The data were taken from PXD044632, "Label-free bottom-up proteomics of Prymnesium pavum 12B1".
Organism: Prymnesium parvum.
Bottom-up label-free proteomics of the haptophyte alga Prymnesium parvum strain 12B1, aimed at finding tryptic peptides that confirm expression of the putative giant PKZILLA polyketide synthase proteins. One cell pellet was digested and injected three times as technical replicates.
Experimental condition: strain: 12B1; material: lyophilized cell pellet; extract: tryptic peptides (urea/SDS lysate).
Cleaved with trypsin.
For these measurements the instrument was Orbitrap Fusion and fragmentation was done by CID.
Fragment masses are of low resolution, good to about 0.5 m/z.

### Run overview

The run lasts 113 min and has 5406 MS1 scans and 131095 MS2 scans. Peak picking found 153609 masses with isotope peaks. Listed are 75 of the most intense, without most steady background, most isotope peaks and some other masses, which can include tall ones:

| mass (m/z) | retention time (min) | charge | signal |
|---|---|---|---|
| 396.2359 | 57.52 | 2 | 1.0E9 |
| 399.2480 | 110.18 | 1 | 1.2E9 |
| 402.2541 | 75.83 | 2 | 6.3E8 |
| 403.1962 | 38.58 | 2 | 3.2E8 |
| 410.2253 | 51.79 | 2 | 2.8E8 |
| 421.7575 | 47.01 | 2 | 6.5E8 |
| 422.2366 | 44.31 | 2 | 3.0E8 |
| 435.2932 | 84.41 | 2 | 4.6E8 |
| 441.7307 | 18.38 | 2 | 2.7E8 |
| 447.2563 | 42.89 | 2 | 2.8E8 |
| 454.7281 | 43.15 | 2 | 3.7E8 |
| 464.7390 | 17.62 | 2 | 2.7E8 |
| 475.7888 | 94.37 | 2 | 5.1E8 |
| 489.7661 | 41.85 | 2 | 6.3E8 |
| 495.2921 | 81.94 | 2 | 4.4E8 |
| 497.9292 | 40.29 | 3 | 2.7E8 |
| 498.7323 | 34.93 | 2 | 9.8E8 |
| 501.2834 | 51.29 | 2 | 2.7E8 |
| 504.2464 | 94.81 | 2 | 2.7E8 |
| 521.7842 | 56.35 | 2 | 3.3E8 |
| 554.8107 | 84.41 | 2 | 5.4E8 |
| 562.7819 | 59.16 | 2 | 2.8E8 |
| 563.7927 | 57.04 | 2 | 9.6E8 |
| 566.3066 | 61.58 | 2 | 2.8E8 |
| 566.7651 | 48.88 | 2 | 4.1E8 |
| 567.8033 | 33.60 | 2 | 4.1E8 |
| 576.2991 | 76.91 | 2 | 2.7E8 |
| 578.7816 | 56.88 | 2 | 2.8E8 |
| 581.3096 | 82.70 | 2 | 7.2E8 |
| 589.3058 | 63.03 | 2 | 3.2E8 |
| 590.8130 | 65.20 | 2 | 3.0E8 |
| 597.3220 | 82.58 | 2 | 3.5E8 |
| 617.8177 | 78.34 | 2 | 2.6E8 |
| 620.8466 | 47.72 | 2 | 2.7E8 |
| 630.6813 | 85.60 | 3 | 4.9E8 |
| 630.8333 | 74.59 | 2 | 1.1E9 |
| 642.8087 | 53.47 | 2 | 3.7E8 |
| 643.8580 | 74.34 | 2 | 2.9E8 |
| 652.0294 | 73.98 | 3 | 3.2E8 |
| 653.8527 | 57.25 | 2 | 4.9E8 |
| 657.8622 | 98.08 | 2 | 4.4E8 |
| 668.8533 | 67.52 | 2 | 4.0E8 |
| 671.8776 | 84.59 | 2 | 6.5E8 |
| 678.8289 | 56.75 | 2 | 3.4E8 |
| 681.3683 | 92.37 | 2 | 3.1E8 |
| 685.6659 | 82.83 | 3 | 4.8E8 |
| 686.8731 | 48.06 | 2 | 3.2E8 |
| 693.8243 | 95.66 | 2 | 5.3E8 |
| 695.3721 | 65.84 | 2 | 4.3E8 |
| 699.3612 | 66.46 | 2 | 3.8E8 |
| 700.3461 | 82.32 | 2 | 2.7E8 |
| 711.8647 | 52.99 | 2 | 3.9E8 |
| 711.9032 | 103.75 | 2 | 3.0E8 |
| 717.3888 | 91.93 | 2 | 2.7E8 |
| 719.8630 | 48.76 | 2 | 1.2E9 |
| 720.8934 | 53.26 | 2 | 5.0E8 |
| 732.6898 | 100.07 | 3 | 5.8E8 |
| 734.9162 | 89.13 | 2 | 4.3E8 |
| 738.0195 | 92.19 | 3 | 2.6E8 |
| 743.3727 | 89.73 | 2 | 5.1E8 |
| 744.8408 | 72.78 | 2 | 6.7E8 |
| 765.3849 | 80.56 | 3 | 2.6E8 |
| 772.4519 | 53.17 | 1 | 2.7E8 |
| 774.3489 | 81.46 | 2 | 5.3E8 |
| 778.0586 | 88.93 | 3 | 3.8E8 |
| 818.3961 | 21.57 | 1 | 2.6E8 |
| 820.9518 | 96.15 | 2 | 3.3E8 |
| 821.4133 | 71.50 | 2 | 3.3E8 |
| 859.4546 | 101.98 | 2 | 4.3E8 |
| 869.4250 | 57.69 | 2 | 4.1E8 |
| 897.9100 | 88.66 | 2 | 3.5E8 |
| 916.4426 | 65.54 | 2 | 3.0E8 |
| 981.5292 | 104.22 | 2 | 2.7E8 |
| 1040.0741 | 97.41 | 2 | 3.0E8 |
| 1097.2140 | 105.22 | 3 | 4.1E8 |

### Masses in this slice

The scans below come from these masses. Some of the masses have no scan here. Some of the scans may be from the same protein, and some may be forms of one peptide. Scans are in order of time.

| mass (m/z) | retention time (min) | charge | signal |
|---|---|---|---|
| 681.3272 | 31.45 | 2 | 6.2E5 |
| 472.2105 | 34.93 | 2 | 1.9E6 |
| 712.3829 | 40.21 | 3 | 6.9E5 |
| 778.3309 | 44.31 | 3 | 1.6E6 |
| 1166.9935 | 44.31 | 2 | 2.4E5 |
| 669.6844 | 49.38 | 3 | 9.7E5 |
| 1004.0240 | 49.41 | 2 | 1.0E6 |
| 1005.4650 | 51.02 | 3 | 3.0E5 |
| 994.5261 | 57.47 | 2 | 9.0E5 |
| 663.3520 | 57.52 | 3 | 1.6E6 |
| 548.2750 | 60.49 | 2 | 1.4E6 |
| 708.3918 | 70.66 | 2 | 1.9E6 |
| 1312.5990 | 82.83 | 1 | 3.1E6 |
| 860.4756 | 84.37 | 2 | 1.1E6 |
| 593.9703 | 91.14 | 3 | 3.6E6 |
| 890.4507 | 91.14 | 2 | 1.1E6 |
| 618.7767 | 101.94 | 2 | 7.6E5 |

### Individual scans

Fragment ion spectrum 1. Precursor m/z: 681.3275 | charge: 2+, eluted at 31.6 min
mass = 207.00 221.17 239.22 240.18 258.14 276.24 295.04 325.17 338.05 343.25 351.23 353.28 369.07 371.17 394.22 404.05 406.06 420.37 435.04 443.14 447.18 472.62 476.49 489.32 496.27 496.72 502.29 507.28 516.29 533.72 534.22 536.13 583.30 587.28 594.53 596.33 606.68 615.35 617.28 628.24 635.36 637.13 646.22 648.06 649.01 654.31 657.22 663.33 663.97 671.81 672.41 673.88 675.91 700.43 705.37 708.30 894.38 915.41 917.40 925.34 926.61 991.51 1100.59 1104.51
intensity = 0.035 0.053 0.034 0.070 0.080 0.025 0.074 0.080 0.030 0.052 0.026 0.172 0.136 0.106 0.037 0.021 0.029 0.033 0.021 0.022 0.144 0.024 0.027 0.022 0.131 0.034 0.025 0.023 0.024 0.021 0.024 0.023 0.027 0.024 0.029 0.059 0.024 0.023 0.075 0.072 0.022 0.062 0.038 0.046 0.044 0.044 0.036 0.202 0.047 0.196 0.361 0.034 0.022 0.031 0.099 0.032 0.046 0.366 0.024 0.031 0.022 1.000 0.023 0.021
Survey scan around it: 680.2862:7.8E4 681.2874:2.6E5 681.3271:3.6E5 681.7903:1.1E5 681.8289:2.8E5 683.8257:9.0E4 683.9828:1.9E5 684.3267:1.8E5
Best candidate: VASLPGENSSSGEK
P(correct): 0.99
Source protein: Uncharacterized protein (AB1Y20_015611, A0AB34JYD0)
Peak labels: 276.24 is y2+, 708.30 is y7+, 894.38 is y9+, 991.51 is y10+, 496.27 is y10++, 1104.51 is y11+, 258.14 is b3+, 371.17 is b4+, 654.31 is b7+, 489.32 is y5-H2O+, 240.18 is b3-H2O+, 353.28 is b4-H2O+, 925.34 is b10-NH3+, 343.25 is a4+, 672.41 is prec-H2O++

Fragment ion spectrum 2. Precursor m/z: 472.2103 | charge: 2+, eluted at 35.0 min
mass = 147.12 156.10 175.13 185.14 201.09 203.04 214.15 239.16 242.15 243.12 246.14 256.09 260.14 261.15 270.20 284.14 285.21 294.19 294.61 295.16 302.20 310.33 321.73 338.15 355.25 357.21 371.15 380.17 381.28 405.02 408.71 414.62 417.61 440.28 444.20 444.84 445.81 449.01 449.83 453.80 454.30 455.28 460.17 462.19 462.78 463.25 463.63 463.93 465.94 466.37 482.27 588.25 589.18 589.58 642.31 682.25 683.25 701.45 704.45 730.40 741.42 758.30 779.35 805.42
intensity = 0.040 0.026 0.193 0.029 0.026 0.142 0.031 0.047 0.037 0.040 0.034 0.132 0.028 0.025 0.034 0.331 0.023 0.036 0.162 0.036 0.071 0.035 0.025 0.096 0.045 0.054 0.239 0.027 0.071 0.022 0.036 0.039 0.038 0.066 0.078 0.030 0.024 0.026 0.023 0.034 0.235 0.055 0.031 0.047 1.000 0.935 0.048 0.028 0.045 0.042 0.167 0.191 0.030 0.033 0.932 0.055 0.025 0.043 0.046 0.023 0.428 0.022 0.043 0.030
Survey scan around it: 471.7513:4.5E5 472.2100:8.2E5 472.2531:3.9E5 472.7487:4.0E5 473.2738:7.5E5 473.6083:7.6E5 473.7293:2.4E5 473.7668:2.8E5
Best candidate: DSVC[Carbamidomethyl]TSFK
P(correct): 0.99
Source protein: Nucleotide-diphospho-sugar transferase domain-containing protein (AB1Y20_012815, A0AB34IKW9)
Peak labels: 147.12 is y1+, 294.19 is y2+, 381.28 is y3+, 482.27 is y4+, 642.31 is y5+, 741.42 is y6+, 371.15 is y6++, 203.04 is b2+, 302.20 is b3+, 462.19 is b4+, 185.14 is b2-H2O+, 284.14 is b3-H2O+, 444.20 is b4-H2O+, 779.35 is b7-H2O+, 175.13 is a2+, 462.78 is prec-H2O++

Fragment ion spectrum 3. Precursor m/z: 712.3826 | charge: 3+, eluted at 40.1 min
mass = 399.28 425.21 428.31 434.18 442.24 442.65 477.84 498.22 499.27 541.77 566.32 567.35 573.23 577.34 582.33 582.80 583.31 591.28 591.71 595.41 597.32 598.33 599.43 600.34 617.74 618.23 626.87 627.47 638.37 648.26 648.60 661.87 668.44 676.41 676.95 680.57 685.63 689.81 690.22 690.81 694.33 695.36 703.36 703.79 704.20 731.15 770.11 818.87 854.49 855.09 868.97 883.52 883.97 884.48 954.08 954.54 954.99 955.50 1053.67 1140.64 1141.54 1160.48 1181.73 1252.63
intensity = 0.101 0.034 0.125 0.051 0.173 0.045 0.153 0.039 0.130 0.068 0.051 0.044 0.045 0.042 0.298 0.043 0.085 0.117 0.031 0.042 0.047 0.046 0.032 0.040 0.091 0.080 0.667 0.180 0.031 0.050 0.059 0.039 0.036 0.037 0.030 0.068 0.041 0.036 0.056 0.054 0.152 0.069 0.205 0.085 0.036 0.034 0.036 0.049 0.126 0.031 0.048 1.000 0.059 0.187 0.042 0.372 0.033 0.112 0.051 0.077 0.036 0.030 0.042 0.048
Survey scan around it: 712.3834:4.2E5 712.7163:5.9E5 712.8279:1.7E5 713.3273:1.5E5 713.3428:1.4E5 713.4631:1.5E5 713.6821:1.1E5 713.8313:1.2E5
Best candidate: KAQAPAQQTASVAPTSVAPSPK
P(correct): 0.99
Source protein: Bestrophin homolog (AB1Y20_003327, A0AB34JB94)
Peak labels: 428.31 is y4+, 499.27 is y5+, 883.52 is y9+, 442.24 is y9++, 954.54 is y10+, 477.84 is y10++, 1053.67 is y11+, 1140.64 is y12+, 868.97 is y18++, 399.28 is b4+, 541.77 is b11++, 1181.73 is b12+, 591.28 is b12++, 1252.63 is b13+, 626.87 is b13++, 854.49 is b18++, 582.33 is b12-H2O++, 1141.54 is y12+ isotope

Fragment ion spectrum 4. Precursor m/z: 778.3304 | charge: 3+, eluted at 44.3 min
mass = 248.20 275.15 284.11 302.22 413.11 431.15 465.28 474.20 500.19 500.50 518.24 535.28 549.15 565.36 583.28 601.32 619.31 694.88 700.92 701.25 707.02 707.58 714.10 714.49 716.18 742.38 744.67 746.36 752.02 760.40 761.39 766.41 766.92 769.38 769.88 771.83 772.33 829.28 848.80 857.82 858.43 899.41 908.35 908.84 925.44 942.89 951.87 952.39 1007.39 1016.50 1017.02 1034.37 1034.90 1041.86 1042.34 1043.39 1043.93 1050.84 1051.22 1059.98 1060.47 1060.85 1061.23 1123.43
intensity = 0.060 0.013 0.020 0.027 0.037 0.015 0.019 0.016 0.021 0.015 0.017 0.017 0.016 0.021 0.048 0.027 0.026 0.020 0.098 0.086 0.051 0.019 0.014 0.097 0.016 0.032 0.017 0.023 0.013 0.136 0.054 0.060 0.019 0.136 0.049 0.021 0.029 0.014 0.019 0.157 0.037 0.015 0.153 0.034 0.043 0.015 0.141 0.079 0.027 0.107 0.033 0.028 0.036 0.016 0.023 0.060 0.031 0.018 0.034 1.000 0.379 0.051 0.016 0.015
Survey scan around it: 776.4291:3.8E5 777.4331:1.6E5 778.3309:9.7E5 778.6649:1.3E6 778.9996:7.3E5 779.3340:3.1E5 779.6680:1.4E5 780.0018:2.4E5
Best candidate: TLSESTGDGSSSTDDSKEWDTK
P(correct): 0.99
Source protein: Bestrophin homolog (AB1Y20_003327, A0AB34JB94)
Peak labels: 248.20 is y2+, 771.83 is y14++, 857.82 is y16++, 908.35 is y17++, 951.87 is y18++, 1016.50 is y19++, 1059.98 is y20++, 302.22 is b3+, 619.31 is b6+, 1043.39 is b20++, 413.11 is b4-H2O+, 500.19 is b5-H2O+, 601.32 is b6-H2O+

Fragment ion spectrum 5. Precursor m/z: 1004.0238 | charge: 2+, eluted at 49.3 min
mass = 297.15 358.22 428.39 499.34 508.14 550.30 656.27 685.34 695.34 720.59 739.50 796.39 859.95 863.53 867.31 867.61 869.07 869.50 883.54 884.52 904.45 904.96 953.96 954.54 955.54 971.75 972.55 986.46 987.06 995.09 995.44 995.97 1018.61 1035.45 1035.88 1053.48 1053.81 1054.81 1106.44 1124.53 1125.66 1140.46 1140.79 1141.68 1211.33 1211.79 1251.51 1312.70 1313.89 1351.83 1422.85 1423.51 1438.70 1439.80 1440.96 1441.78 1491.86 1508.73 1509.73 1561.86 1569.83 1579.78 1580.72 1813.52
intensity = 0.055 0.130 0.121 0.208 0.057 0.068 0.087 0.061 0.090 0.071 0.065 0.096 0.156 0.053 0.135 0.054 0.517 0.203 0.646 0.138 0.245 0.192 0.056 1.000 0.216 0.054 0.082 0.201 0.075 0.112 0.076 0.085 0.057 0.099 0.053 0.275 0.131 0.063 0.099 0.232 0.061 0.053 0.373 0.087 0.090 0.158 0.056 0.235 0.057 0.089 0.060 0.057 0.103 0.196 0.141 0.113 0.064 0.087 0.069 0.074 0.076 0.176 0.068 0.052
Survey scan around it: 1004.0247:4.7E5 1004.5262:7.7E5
Against scan 3, the neutral mass is about 128.09 Da lighter. Shared peaks include that scan's y4+, y5+, y9+, y10+, y12+ and y18++. Moved by the same mass: that scan's b13+ to 1124.53 (b12+ here).
Best candidate: AQAPAQQTASVAPTSVAPSPK
P(correct): 0.99
Source protein: Bestrophin homolog (AB1Y20_003327, A0AB34JB94)
Peak labels: 428.39 is y4+, 499.34 is y5+, 685.34 is y7+, 883.54 is y9+, 954.54 is y10+, 1140.79 is y12+, 1211.79 is y13+, 1312.70 is y14+, 869.07 is y18++, 904.45 is y19++, 695.34 is b7+, 796.39 is b8+, 867.31 is b9+, 1124.53 is b12+, 1508.73 is b16+, 1579.78 is b17+, 1422.85 is y15-H2O+, 550.30 is b6-NH3+, 1106.44 is b12-H2O+, 1491.86 is b16-NH3+, 1561.86 is b17-H2O+, 1035.45 is b11-H2O+ or y11-H2O+, 1053.48 is b11+ or y11+, 995.09 is prec-H2O++, 884.52 is y9+ isotope, 955.54 is y10+ isotope, 1125.66 is b12+ isotope, 1141.68 is y12+ isotope, 1313.89 is y14+ isotope, 1509.73 is b16+ isotope, 1580.72 is b17+ isotope

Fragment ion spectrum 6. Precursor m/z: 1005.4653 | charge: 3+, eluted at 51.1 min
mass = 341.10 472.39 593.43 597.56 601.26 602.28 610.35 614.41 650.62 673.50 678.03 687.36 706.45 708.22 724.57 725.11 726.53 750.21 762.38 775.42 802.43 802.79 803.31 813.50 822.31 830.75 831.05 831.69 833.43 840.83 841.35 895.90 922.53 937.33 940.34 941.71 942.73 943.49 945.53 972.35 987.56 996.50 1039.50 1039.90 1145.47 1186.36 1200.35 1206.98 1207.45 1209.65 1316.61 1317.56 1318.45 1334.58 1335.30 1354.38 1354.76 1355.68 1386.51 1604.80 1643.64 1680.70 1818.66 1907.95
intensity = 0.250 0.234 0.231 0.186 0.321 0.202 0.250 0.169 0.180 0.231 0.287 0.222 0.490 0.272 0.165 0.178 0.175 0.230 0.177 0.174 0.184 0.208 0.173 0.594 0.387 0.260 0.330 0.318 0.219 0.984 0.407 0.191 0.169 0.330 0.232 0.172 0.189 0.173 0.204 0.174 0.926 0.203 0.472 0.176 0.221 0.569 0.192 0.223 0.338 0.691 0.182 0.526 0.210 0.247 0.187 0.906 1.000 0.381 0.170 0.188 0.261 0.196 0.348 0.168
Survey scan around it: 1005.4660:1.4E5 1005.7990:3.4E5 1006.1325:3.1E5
Best candidate: QKQPDQPDPATQPTQPADEEPDEPTVR
P(correct): 0.99
Source protein: Uncharacterized protein (AB1Y20_015611, A0AB34JYD0)
Peak labels: 472.39 is y4+, 601.26 is y5+, 813.50 is y7+, 1186.36 is y10+, 1354.76 is y12+, 678.03 is y12++, 1680.70 is y15+, 840.83 is y15++, 1039.50 is y19++, 1145.47 is y21++, 1209.65 is y22++, 725.11 is b6+, 822.31 is b7+, 937.33 is b8+, 1334.58 is b12+, 831.05 is b15++, 972.35 is b18++, 1207.45 is b22++, 895.90 is y16-H2O++, 708.22 is b6-NH3+, 1316.61 is b12-H2O+, 1317.56 is b12-NH3+, 1318.45 is b12-NH3+ isotope, 1355.68 is y12+ isotope

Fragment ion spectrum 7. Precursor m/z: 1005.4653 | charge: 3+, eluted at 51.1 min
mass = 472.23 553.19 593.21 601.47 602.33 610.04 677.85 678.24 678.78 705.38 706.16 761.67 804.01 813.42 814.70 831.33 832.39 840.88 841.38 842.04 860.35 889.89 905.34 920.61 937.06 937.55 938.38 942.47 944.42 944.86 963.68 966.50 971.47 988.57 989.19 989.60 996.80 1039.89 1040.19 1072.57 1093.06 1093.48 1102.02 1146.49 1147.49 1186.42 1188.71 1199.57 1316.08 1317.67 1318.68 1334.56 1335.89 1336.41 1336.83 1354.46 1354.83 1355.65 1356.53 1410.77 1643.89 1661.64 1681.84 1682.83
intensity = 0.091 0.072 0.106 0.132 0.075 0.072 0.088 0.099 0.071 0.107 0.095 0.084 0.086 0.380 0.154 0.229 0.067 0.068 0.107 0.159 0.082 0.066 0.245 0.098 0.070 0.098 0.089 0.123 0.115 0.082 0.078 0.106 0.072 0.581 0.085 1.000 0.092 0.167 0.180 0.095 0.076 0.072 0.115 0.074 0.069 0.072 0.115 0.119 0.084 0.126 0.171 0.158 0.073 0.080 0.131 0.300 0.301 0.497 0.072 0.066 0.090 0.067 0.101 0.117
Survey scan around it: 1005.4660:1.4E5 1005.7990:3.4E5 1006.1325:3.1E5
The same precursor as scan 6 and at about the same time. The peaks in common include that scan's b15++, y4+, y5+, y7+, y10+, y12+, y12++ and y19++.
Best candidate: QKQPDQPDPATQPTQPADEEPDEPTVR
P(correct): 0.90
Source protein: Uncharacterized protein (AB1Y20_015611, A0AB34JYD0)
Peak labels: 472.23 is y4+, 601.47 is y5+, 813.42 is y7+, 942.47 is y8+, 1186.42 is y10+, 1354.83 is y12+, 677.85 is y12++, 841.38 is y15++, 905.34 is y16++, 1039.89 is y19++, 1316.08 is y24++, 937.55 is b8+, 553.19 is b10++, 1334.56 is b12+, 831.33 is b15++, 1188.71 is b11-H2O+, 1317.67 is b12-NH3+, 963.68 is b18-H2O++

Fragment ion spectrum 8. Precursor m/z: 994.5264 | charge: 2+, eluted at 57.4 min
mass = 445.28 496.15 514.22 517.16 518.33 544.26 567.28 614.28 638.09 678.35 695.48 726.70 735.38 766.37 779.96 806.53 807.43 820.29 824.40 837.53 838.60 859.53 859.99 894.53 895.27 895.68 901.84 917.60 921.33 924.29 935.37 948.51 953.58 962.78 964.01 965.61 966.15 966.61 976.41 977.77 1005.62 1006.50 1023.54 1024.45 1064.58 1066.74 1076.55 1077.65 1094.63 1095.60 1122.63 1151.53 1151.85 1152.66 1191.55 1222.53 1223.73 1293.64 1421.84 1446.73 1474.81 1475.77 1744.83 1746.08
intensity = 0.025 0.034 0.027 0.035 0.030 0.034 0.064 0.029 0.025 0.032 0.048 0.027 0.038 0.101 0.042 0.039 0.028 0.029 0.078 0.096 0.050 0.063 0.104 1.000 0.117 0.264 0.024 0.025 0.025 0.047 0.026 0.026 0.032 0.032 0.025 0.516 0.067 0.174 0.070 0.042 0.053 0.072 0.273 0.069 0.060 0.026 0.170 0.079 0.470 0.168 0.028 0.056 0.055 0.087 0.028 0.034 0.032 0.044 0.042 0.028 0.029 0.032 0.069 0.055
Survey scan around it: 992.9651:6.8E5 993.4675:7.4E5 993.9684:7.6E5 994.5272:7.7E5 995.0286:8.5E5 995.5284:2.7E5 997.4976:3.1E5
Best candidate: AQAPAQQAASVAPPSVAQAPK
P(correct): 0.99
Source protein: Bestrophin homolog (AB1Y20_003327, A0AB34JB94)
Peak labels: 514.22 is y5+, 894.53 is y9+, 965.61 is y10+, 1064.58 is y11+, 1293.64 is y14+, 1421.84 is y15+, 859.53 is y18++, 895.27 is y19++, 567.28 is b6+, 695.48 is b7+, 766.37 is b8+, 837.53 is b9+, 1023.54 is b11+, 1094.63 is b12+, 1191.55 is b13+, 1474.81 is b16+, 1744.83 is b19+, 948.51 is y10-NH3+, 678.35 is b7-NH3+, 1005.62 is b11-H2O+, 1006.50 is b11-NH3+, 1076.55 is b12-H2O+, 838.60 is b9+ isotope, 1024.45 is b11+ isotope, 1095.60 is b12+ isotope, 1475.77 is b16+ isotope

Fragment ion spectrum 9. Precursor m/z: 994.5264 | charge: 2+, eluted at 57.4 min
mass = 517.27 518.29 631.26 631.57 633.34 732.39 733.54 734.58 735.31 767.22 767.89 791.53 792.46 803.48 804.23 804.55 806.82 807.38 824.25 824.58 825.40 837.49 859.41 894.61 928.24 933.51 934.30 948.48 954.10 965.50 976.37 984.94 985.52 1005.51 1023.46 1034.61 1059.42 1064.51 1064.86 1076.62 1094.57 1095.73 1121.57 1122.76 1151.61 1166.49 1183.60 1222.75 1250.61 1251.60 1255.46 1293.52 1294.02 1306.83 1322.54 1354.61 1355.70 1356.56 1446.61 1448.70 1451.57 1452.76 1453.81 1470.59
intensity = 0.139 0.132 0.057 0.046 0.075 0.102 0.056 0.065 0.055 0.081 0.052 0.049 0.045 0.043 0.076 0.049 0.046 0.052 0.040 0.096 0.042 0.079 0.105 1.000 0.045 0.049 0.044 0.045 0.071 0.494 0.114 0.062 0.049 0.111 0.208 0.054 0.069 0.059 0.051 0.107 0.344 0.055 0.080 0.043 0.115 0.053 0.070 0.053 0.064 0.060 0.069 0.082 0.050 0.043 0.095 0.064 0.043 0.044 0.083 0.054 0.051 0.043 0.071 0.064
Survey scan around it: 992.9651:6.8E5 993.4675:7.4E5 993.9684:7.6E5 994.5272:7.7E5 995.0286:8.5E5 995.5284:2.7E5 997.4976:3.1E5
Same precursor as scan 8 and at about the same time. Recurring here: scan 8's b9+, b11+, b12+, y9+, y10+, y11+, y14+ and y18++.
Best candidate: AQAPAQQAASVAPPSVAQAPK
P(correct): 0.90
Source protein: Bestrophin homolog (AB1Y20_003327, A0AB34JB94)
Peak labels: 894.61 is y9+, 965.50 is y10+, 1064.51 is y11+, 1151.61 is y12+, 1222.75 is y13+, 1293.52 is y14+, 859.41 is y18++, 837.49 is b9+, 1023.46 is b11+, 1094.57 is b12+, 948.48 is y10-NH3+, 1005.51 is b11-H2O+, 1076.62 is b12-H2O+, 985.52 is prec-H2O++, 1095.73 is b12+ isotope

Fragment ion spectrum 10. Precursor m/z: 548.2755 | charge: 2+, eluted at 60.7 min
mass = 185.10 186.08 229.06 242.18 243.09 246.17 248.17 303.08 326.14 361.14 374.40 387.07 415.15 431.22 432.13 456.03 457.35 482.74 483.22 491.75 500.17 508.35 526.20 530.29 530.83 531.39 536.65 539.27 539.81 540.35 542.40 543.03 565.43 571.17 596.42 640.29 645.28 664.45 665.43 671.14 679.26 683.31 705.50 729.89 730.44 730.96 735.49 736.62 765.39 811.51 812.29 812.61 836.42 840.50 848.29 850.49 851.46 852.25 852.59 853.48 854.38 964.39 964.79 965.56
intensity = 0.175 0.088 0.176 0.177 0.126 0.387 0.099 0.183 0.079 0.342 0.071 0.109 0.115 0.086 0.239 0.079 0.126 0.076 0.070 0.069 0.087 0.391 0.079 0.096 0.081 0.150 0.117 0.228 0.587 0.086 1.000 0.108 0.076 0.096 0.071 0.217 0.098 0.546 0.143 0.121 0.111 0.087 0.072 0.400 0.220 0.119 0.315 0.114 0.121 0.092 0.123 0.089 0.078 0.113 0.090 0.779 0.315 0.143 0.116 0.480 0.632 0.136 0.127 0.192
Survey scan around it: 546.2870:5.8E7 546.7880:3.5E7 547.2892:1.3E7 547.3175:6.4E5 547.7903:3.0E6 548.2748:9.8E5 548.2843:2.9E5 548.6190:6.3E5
Best candidate: MNDAGVFITK
P(correct): 0.99
Source protein: Bestrophin homolog (AB1Y20_003327, A0AB34JB94)
Peak labels: 248.17 is y2+, 508.35 is y4+, 664.45 is y6+, 735.49 is y7+, 850.49 is y8+, 482.74 is y9++, 246.17 is b2+, 361.14 is b3+, 432.13 is b4+, 848.29 is b8+, 229.06 is b2-NH3+, 415.15 is b4-NH3+, 571.17 is b6-NH3+, 539.27 is prec-H2O++, 665.43 is y6+ isotope, 736.62 is y7+ isotope, 851.46 is y8+ isotope

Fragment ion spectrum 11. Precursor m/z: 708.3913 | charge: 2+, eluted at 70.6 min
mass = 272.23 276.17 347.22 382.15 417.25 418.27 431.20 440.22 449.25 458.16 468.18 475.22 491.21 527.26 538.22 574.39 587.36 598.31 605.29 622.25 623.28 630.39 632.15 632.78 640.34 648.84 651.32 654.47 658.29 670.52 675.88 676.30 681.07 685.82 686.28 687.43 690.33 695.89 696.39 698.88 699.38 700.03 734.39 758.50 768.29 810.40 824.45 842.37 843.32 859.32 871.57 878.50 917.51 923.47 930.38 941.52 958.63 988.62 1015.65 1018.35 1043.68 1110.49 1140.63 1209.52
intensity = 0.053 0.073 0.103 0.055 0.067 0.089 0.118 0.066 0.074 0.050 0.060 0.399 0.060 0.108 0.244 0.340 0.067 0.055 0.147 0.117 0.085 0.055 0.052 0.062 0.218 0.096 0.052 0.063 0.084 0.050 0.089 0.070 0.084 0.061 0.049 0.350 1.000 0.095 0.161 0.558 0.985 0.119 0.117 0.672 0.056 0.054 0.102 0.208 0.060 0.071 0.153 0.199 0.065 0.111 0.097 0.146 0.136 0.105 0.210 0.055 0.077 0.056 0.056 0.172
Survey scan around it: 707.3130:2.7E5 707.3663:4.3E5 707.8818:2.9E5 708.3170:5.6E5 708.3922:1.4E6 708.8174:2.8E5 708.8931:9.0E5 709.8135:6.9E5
Best candidate: IGTEGSIALVQATR
P(correct): 0.99
Source protein: Hemolysin III (AB1Y20_000183, A0AB34K7S0)
Peak labels: 276.17 is y2+, 347.22 is y3+, 475.22 is y4+, 574.39 is y5+, 687.43 is y6+, 758.50 is y7+, 871.57 is y8+, 958.63 is y9+, 1015.65 is y10+, 272.23 is b3+, 458.16 is b5+, 658.29 is b7+, 842.37 is b9+, 941.52 is b10+, 1140.63 is b12+, 670.52 is y6-NH3+, 440.22 is b5-H2O+, 527.26 is b6-H2O+, 640.34 is b7-H2O+, 824.45 is b9-H2O+, 923.47 is b10-H2O+, 630.39 is a7+, 699.38 is prec-H2O++, 843.32 is b9+ isotope

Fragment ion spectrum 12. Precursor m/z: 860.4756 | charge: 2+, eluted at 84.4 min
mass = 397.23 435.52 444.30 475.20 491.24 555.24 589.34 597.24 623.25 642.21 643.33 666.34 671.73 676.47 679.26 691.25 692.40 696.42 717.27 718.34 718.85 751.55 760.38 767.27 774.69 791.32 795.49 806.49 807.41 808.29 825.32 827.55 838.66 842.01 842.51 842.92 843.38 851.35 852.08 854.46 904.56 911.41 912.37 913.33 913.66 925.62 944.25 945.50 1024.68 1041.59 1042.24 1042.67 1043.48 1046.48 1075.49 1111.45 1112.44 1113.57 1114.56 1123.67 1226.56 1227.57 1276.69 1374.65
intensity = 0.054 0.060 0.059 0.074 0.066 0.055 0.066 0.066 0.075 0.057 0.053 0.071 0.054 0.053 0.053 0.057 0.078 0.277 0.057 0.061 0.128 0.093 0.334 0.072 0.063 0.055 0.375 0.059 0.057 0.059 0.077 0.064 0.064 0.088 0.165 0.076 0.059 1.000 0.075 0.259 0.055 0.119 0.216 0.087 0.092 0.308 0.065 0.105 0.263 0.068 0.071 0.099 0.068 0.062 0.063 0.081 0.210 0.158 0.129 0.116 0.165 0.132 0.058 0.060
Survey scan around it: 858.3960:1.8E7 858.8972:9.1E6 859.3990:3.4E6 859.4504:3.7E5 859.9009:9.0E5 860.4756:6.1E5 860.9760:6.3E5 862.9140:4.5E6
Best candidate: AEPVAEVVAPTLVEPAK
P(correct): 0.99
Source protein: Bestrophin homolog (AB1Y20_003327, A0AB34JB94)
Peak labels: 444.30 is y4+, 854.46 is y8+, 925.62 is y9+, 1024.68 is y10+, 1123.67 is y11+, 760.38 is y15++, 397.23 is b4+, 597.24 is b6+, 696.42 is b7+, 795.49 is b8+, 1276.69 is b13+, 751.55 is y15-H2O++, 945.50 is b10-H2O+, 851.35 is prec-H2O++

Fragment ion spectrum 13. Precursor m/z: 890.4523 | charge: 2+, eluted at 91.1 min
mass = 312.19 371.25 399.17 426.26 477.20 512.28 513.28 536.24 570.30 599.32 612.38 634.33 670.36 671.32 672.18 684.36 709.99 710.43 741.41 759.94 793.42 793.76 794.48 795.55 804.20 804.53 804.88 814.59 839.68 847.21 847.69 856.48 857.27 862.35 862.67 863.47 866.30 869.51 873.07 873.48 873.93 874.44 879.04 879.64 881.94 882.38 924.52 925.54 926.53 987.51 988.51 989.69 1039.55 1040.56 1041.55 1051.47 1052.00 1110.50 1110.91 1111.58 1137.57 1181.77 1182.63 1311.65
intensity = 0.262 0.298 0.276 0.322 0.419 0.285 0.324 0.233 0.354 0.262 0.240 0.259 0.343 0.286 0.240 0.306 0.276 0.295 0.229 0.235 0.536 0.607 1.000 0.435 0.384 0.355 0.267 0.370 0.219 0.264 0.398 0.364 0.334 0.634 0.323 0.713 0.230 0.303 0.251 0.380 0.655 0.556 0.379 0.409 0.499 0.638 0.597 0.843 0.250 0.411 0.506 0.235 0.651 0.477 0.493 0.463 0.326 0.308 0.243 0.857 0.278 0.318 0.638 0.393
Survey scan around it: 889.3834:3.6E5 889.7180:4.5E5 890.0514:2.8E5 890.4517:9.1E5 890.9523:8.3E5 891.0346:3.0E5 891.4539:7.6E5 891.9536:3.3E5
Best candidate: DIVAAEAADMPLASLHR
P(correct): 0.99
Source protein: 4-hydroxy-tetrahydrodipicolinate synthase (AB1Y20_006265, A0AB34J250)
Peak labels: 312.19 is y2+, 512.28 is y4+, 793.42 is y7+, 924.52 is y8+, 1039.55 is y9+, 1110.50 is y10+, 1181.77 is y11+, 399.17 is b4+, 599.32 is b6+, 670.36 is b7+, 741.41 is b8+, 856.48 is b9+, 987.51 is b10+, 371.25 is a4+, 1040.56 is y9+ isotope

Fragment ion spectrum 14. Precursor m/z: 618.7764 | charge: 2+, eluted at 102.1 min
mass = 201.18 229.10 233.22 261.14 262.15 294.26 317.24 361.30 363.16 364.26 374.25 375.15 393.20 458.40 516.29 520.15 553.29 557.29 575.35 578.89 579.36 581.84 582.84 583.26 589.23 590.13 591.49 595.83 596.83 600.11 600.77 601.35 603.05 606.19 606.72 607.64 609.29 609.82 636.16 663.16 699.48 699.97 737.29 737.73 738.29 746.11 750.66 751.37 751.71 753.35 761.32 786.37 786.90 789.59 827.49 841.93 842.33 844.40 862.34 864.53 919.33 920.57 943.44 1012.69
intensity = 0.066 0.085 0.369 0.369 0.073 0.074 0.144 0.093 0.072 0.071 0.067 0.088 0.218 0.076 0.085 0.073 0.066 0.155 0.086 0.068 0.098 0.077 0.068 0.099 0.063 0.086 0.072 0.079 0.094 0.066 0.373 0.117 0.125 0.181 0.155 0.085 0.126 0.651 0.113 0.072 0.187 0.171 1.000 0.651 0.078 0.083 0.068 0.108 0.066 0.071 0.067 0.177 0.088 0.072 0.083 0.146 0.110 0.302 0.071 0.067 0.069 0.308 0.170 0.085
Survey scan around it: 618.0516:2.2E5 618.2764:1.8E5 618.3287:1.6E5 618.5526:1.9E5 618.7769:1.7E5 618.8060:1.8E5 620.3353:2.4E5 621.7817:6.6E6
Best candidate: VEWADGWVSTS
P(correct): 0.99
Source protein: DNA topoisomerase (AB1Y20_002633, A0AB34JB64)
Peak labels: 294.26 is y3+, 393.20 is y4+, 579.36 is y5+, 636.16 is y6+, 751.37 is y7+, 229.10 is b2+, 601.35 is b5+, 844.40 is b7+, 943.44 is b8+, 375.15 is y4-H2O+, 583.26 is b5-H2O+, 201.18 is a2+, 458.40 is a4+, 609.82 is prec-H2O++

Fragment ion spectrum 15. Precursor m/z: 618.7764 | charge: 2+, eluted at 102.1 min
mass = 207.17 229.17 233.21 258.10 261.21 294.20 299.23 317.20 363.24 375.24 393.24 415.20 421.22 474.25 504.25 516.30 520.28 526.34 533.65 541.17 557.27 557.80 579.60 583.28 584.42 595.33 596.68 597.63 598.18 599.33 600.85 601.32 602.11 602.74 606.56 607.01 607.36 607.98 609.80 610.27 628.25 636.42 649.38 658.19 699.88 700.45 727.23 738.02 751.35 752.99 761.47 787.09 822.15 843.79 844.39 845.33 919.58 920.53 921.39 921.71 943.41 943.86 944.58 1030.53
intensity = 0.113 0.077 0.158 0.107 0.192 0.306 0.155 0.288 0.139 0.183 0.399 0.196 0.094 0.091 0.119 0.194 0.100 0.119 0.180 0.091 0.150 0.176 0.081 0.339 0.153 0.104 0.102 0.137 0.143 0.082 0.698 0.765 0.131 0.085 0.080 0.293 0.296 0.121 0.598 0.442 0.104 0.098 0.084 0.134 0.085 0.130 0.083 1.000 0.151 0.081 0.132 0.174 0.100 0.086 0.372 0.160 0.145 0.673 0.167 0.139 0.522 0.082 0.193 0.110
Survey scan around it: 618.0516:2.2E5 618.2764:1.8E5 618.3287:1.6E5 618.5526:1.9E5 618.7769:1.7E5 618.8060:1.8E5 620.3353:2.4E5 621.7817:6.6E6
Same precursor as scan 14 and at about the same time. The peaks in common include scan 14's b2+, b5+, b7+, b8+, y3+, y4+, y6+ and y7+.
Best candidate: VEWADGWVSTS
P(correct): 0.99
Source protein: DNA topoisomerase (AB1Y20_002633, A0AB34JB64)
Peak labels: 207.17 is y2+, 294.20 is y3+, 393.24 is y4+, 636.42 is y6+, 751.35 is y7+, 229.17 is b2+, 415.20 is b3+, 601.32 is b5+, 844.39 is b7+, 943.41 is b8+, 1030.53 is b9+, 375.24 is y4-H2O+, 583.28 is b5-H2O+, 609.80 is prec-H2O++, 584.42 is b5-H2O+ isotope, 845.33 is b7+ isotope

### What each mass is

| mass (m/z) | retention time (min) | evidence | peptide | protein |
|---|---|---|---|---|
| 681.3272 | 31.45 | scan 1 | VASLPGENSSSGEK | Uncharacterized protein (A0AB34JYD0) |
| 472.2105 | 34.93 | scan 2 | DSVC[Carbamidomethyl]TSFK | Nucleotide-diphospho-sugar transferase domain-containing protein (A0AB34IKW9) |
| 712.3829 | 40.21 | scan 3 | KAQAPAQQTASVAPTSVAPSPK | Bestrophin homolog (A0AB34JB94) |
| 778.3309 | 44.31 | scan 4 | TLSESTGDGSSSTDDSKEWDTK | Bestrophin homolog (A0AB34JB94) |
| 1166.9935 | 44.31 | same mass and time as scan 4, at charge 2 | TLSESTGDGSSSTDDSKEWDTK | Bestrophin homolog (A0AB34JB94) |
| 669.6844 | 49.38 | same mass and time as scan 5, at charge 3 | AQAPAQQTASVAPTSVAPSPK | Bestrophin homolog (A0AB34JB94) |
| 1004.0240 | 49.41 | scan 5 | AQAPAQQTASVAPTSVAPSPK | Bestrophin homolog (A0AB34JB94) |
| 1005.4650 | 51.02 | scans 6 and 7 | QKQPDQPDPATQPTQPADEEPDEPTVR | Uncharacterized protein (A0AB34JYD0) |
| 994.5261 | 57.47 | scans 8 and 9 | AQAPAQQAASVAPPSVAQAPK | Bestrophin homolog (A0AB34JB94) |
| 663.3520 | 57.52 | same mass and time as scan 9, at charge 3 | AQAPAQQAASVAPPSVAQAPK | Bestrophin homolog (A0AB34JB94) |
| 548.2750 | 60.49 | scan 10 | MNDAGVFITK | Bestrophin homolog (A0AB34JB94) |
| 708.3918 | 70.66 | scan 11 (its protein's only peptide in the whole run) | IGTEGSIALVQATR | Hemolysin III (A0AB34K7S0) (rests on one peptide) |
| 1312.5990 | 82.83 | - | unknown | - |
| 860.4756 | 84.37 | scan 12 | AEPVAEVVAPTLVEPAK | Bestrophin homolog (A0AB34JB94) |
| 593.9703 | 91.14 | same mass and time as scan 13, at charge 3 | DIVAAEAADMPLASLHR | 4-hydroxy-tetrahydrodipicolinate synthase (A0AB34J250) |
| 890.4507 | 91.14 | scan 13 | DIVAAEAADMPLASLHR | 4-hydroxy-tetrahydrodipicolinate synthase (A0AB34J250) |
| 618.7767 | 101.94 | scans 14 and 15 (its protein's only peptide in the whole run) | VEWADGWVSTS | DNA topoisomerase (A0AB34JB64) (rests on one peptide) |

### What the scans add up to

- Scans 1, 6 and 7: 2 peptides of Uncharacterized protein (AB1Y20_015611, A0AB34JYD0). These scans cover residues 318-331 and 376-402 of its 916 residues.
- Scans 3, 4, 5, 8, 9, 10 and 12: 6 peptides of Bestrophin homolog (AB1Y20_003327, A0AB34JB94). These scans cover residues 392-401, 464-484, 506-527, 593-609 and 647-668 of its 692 residues.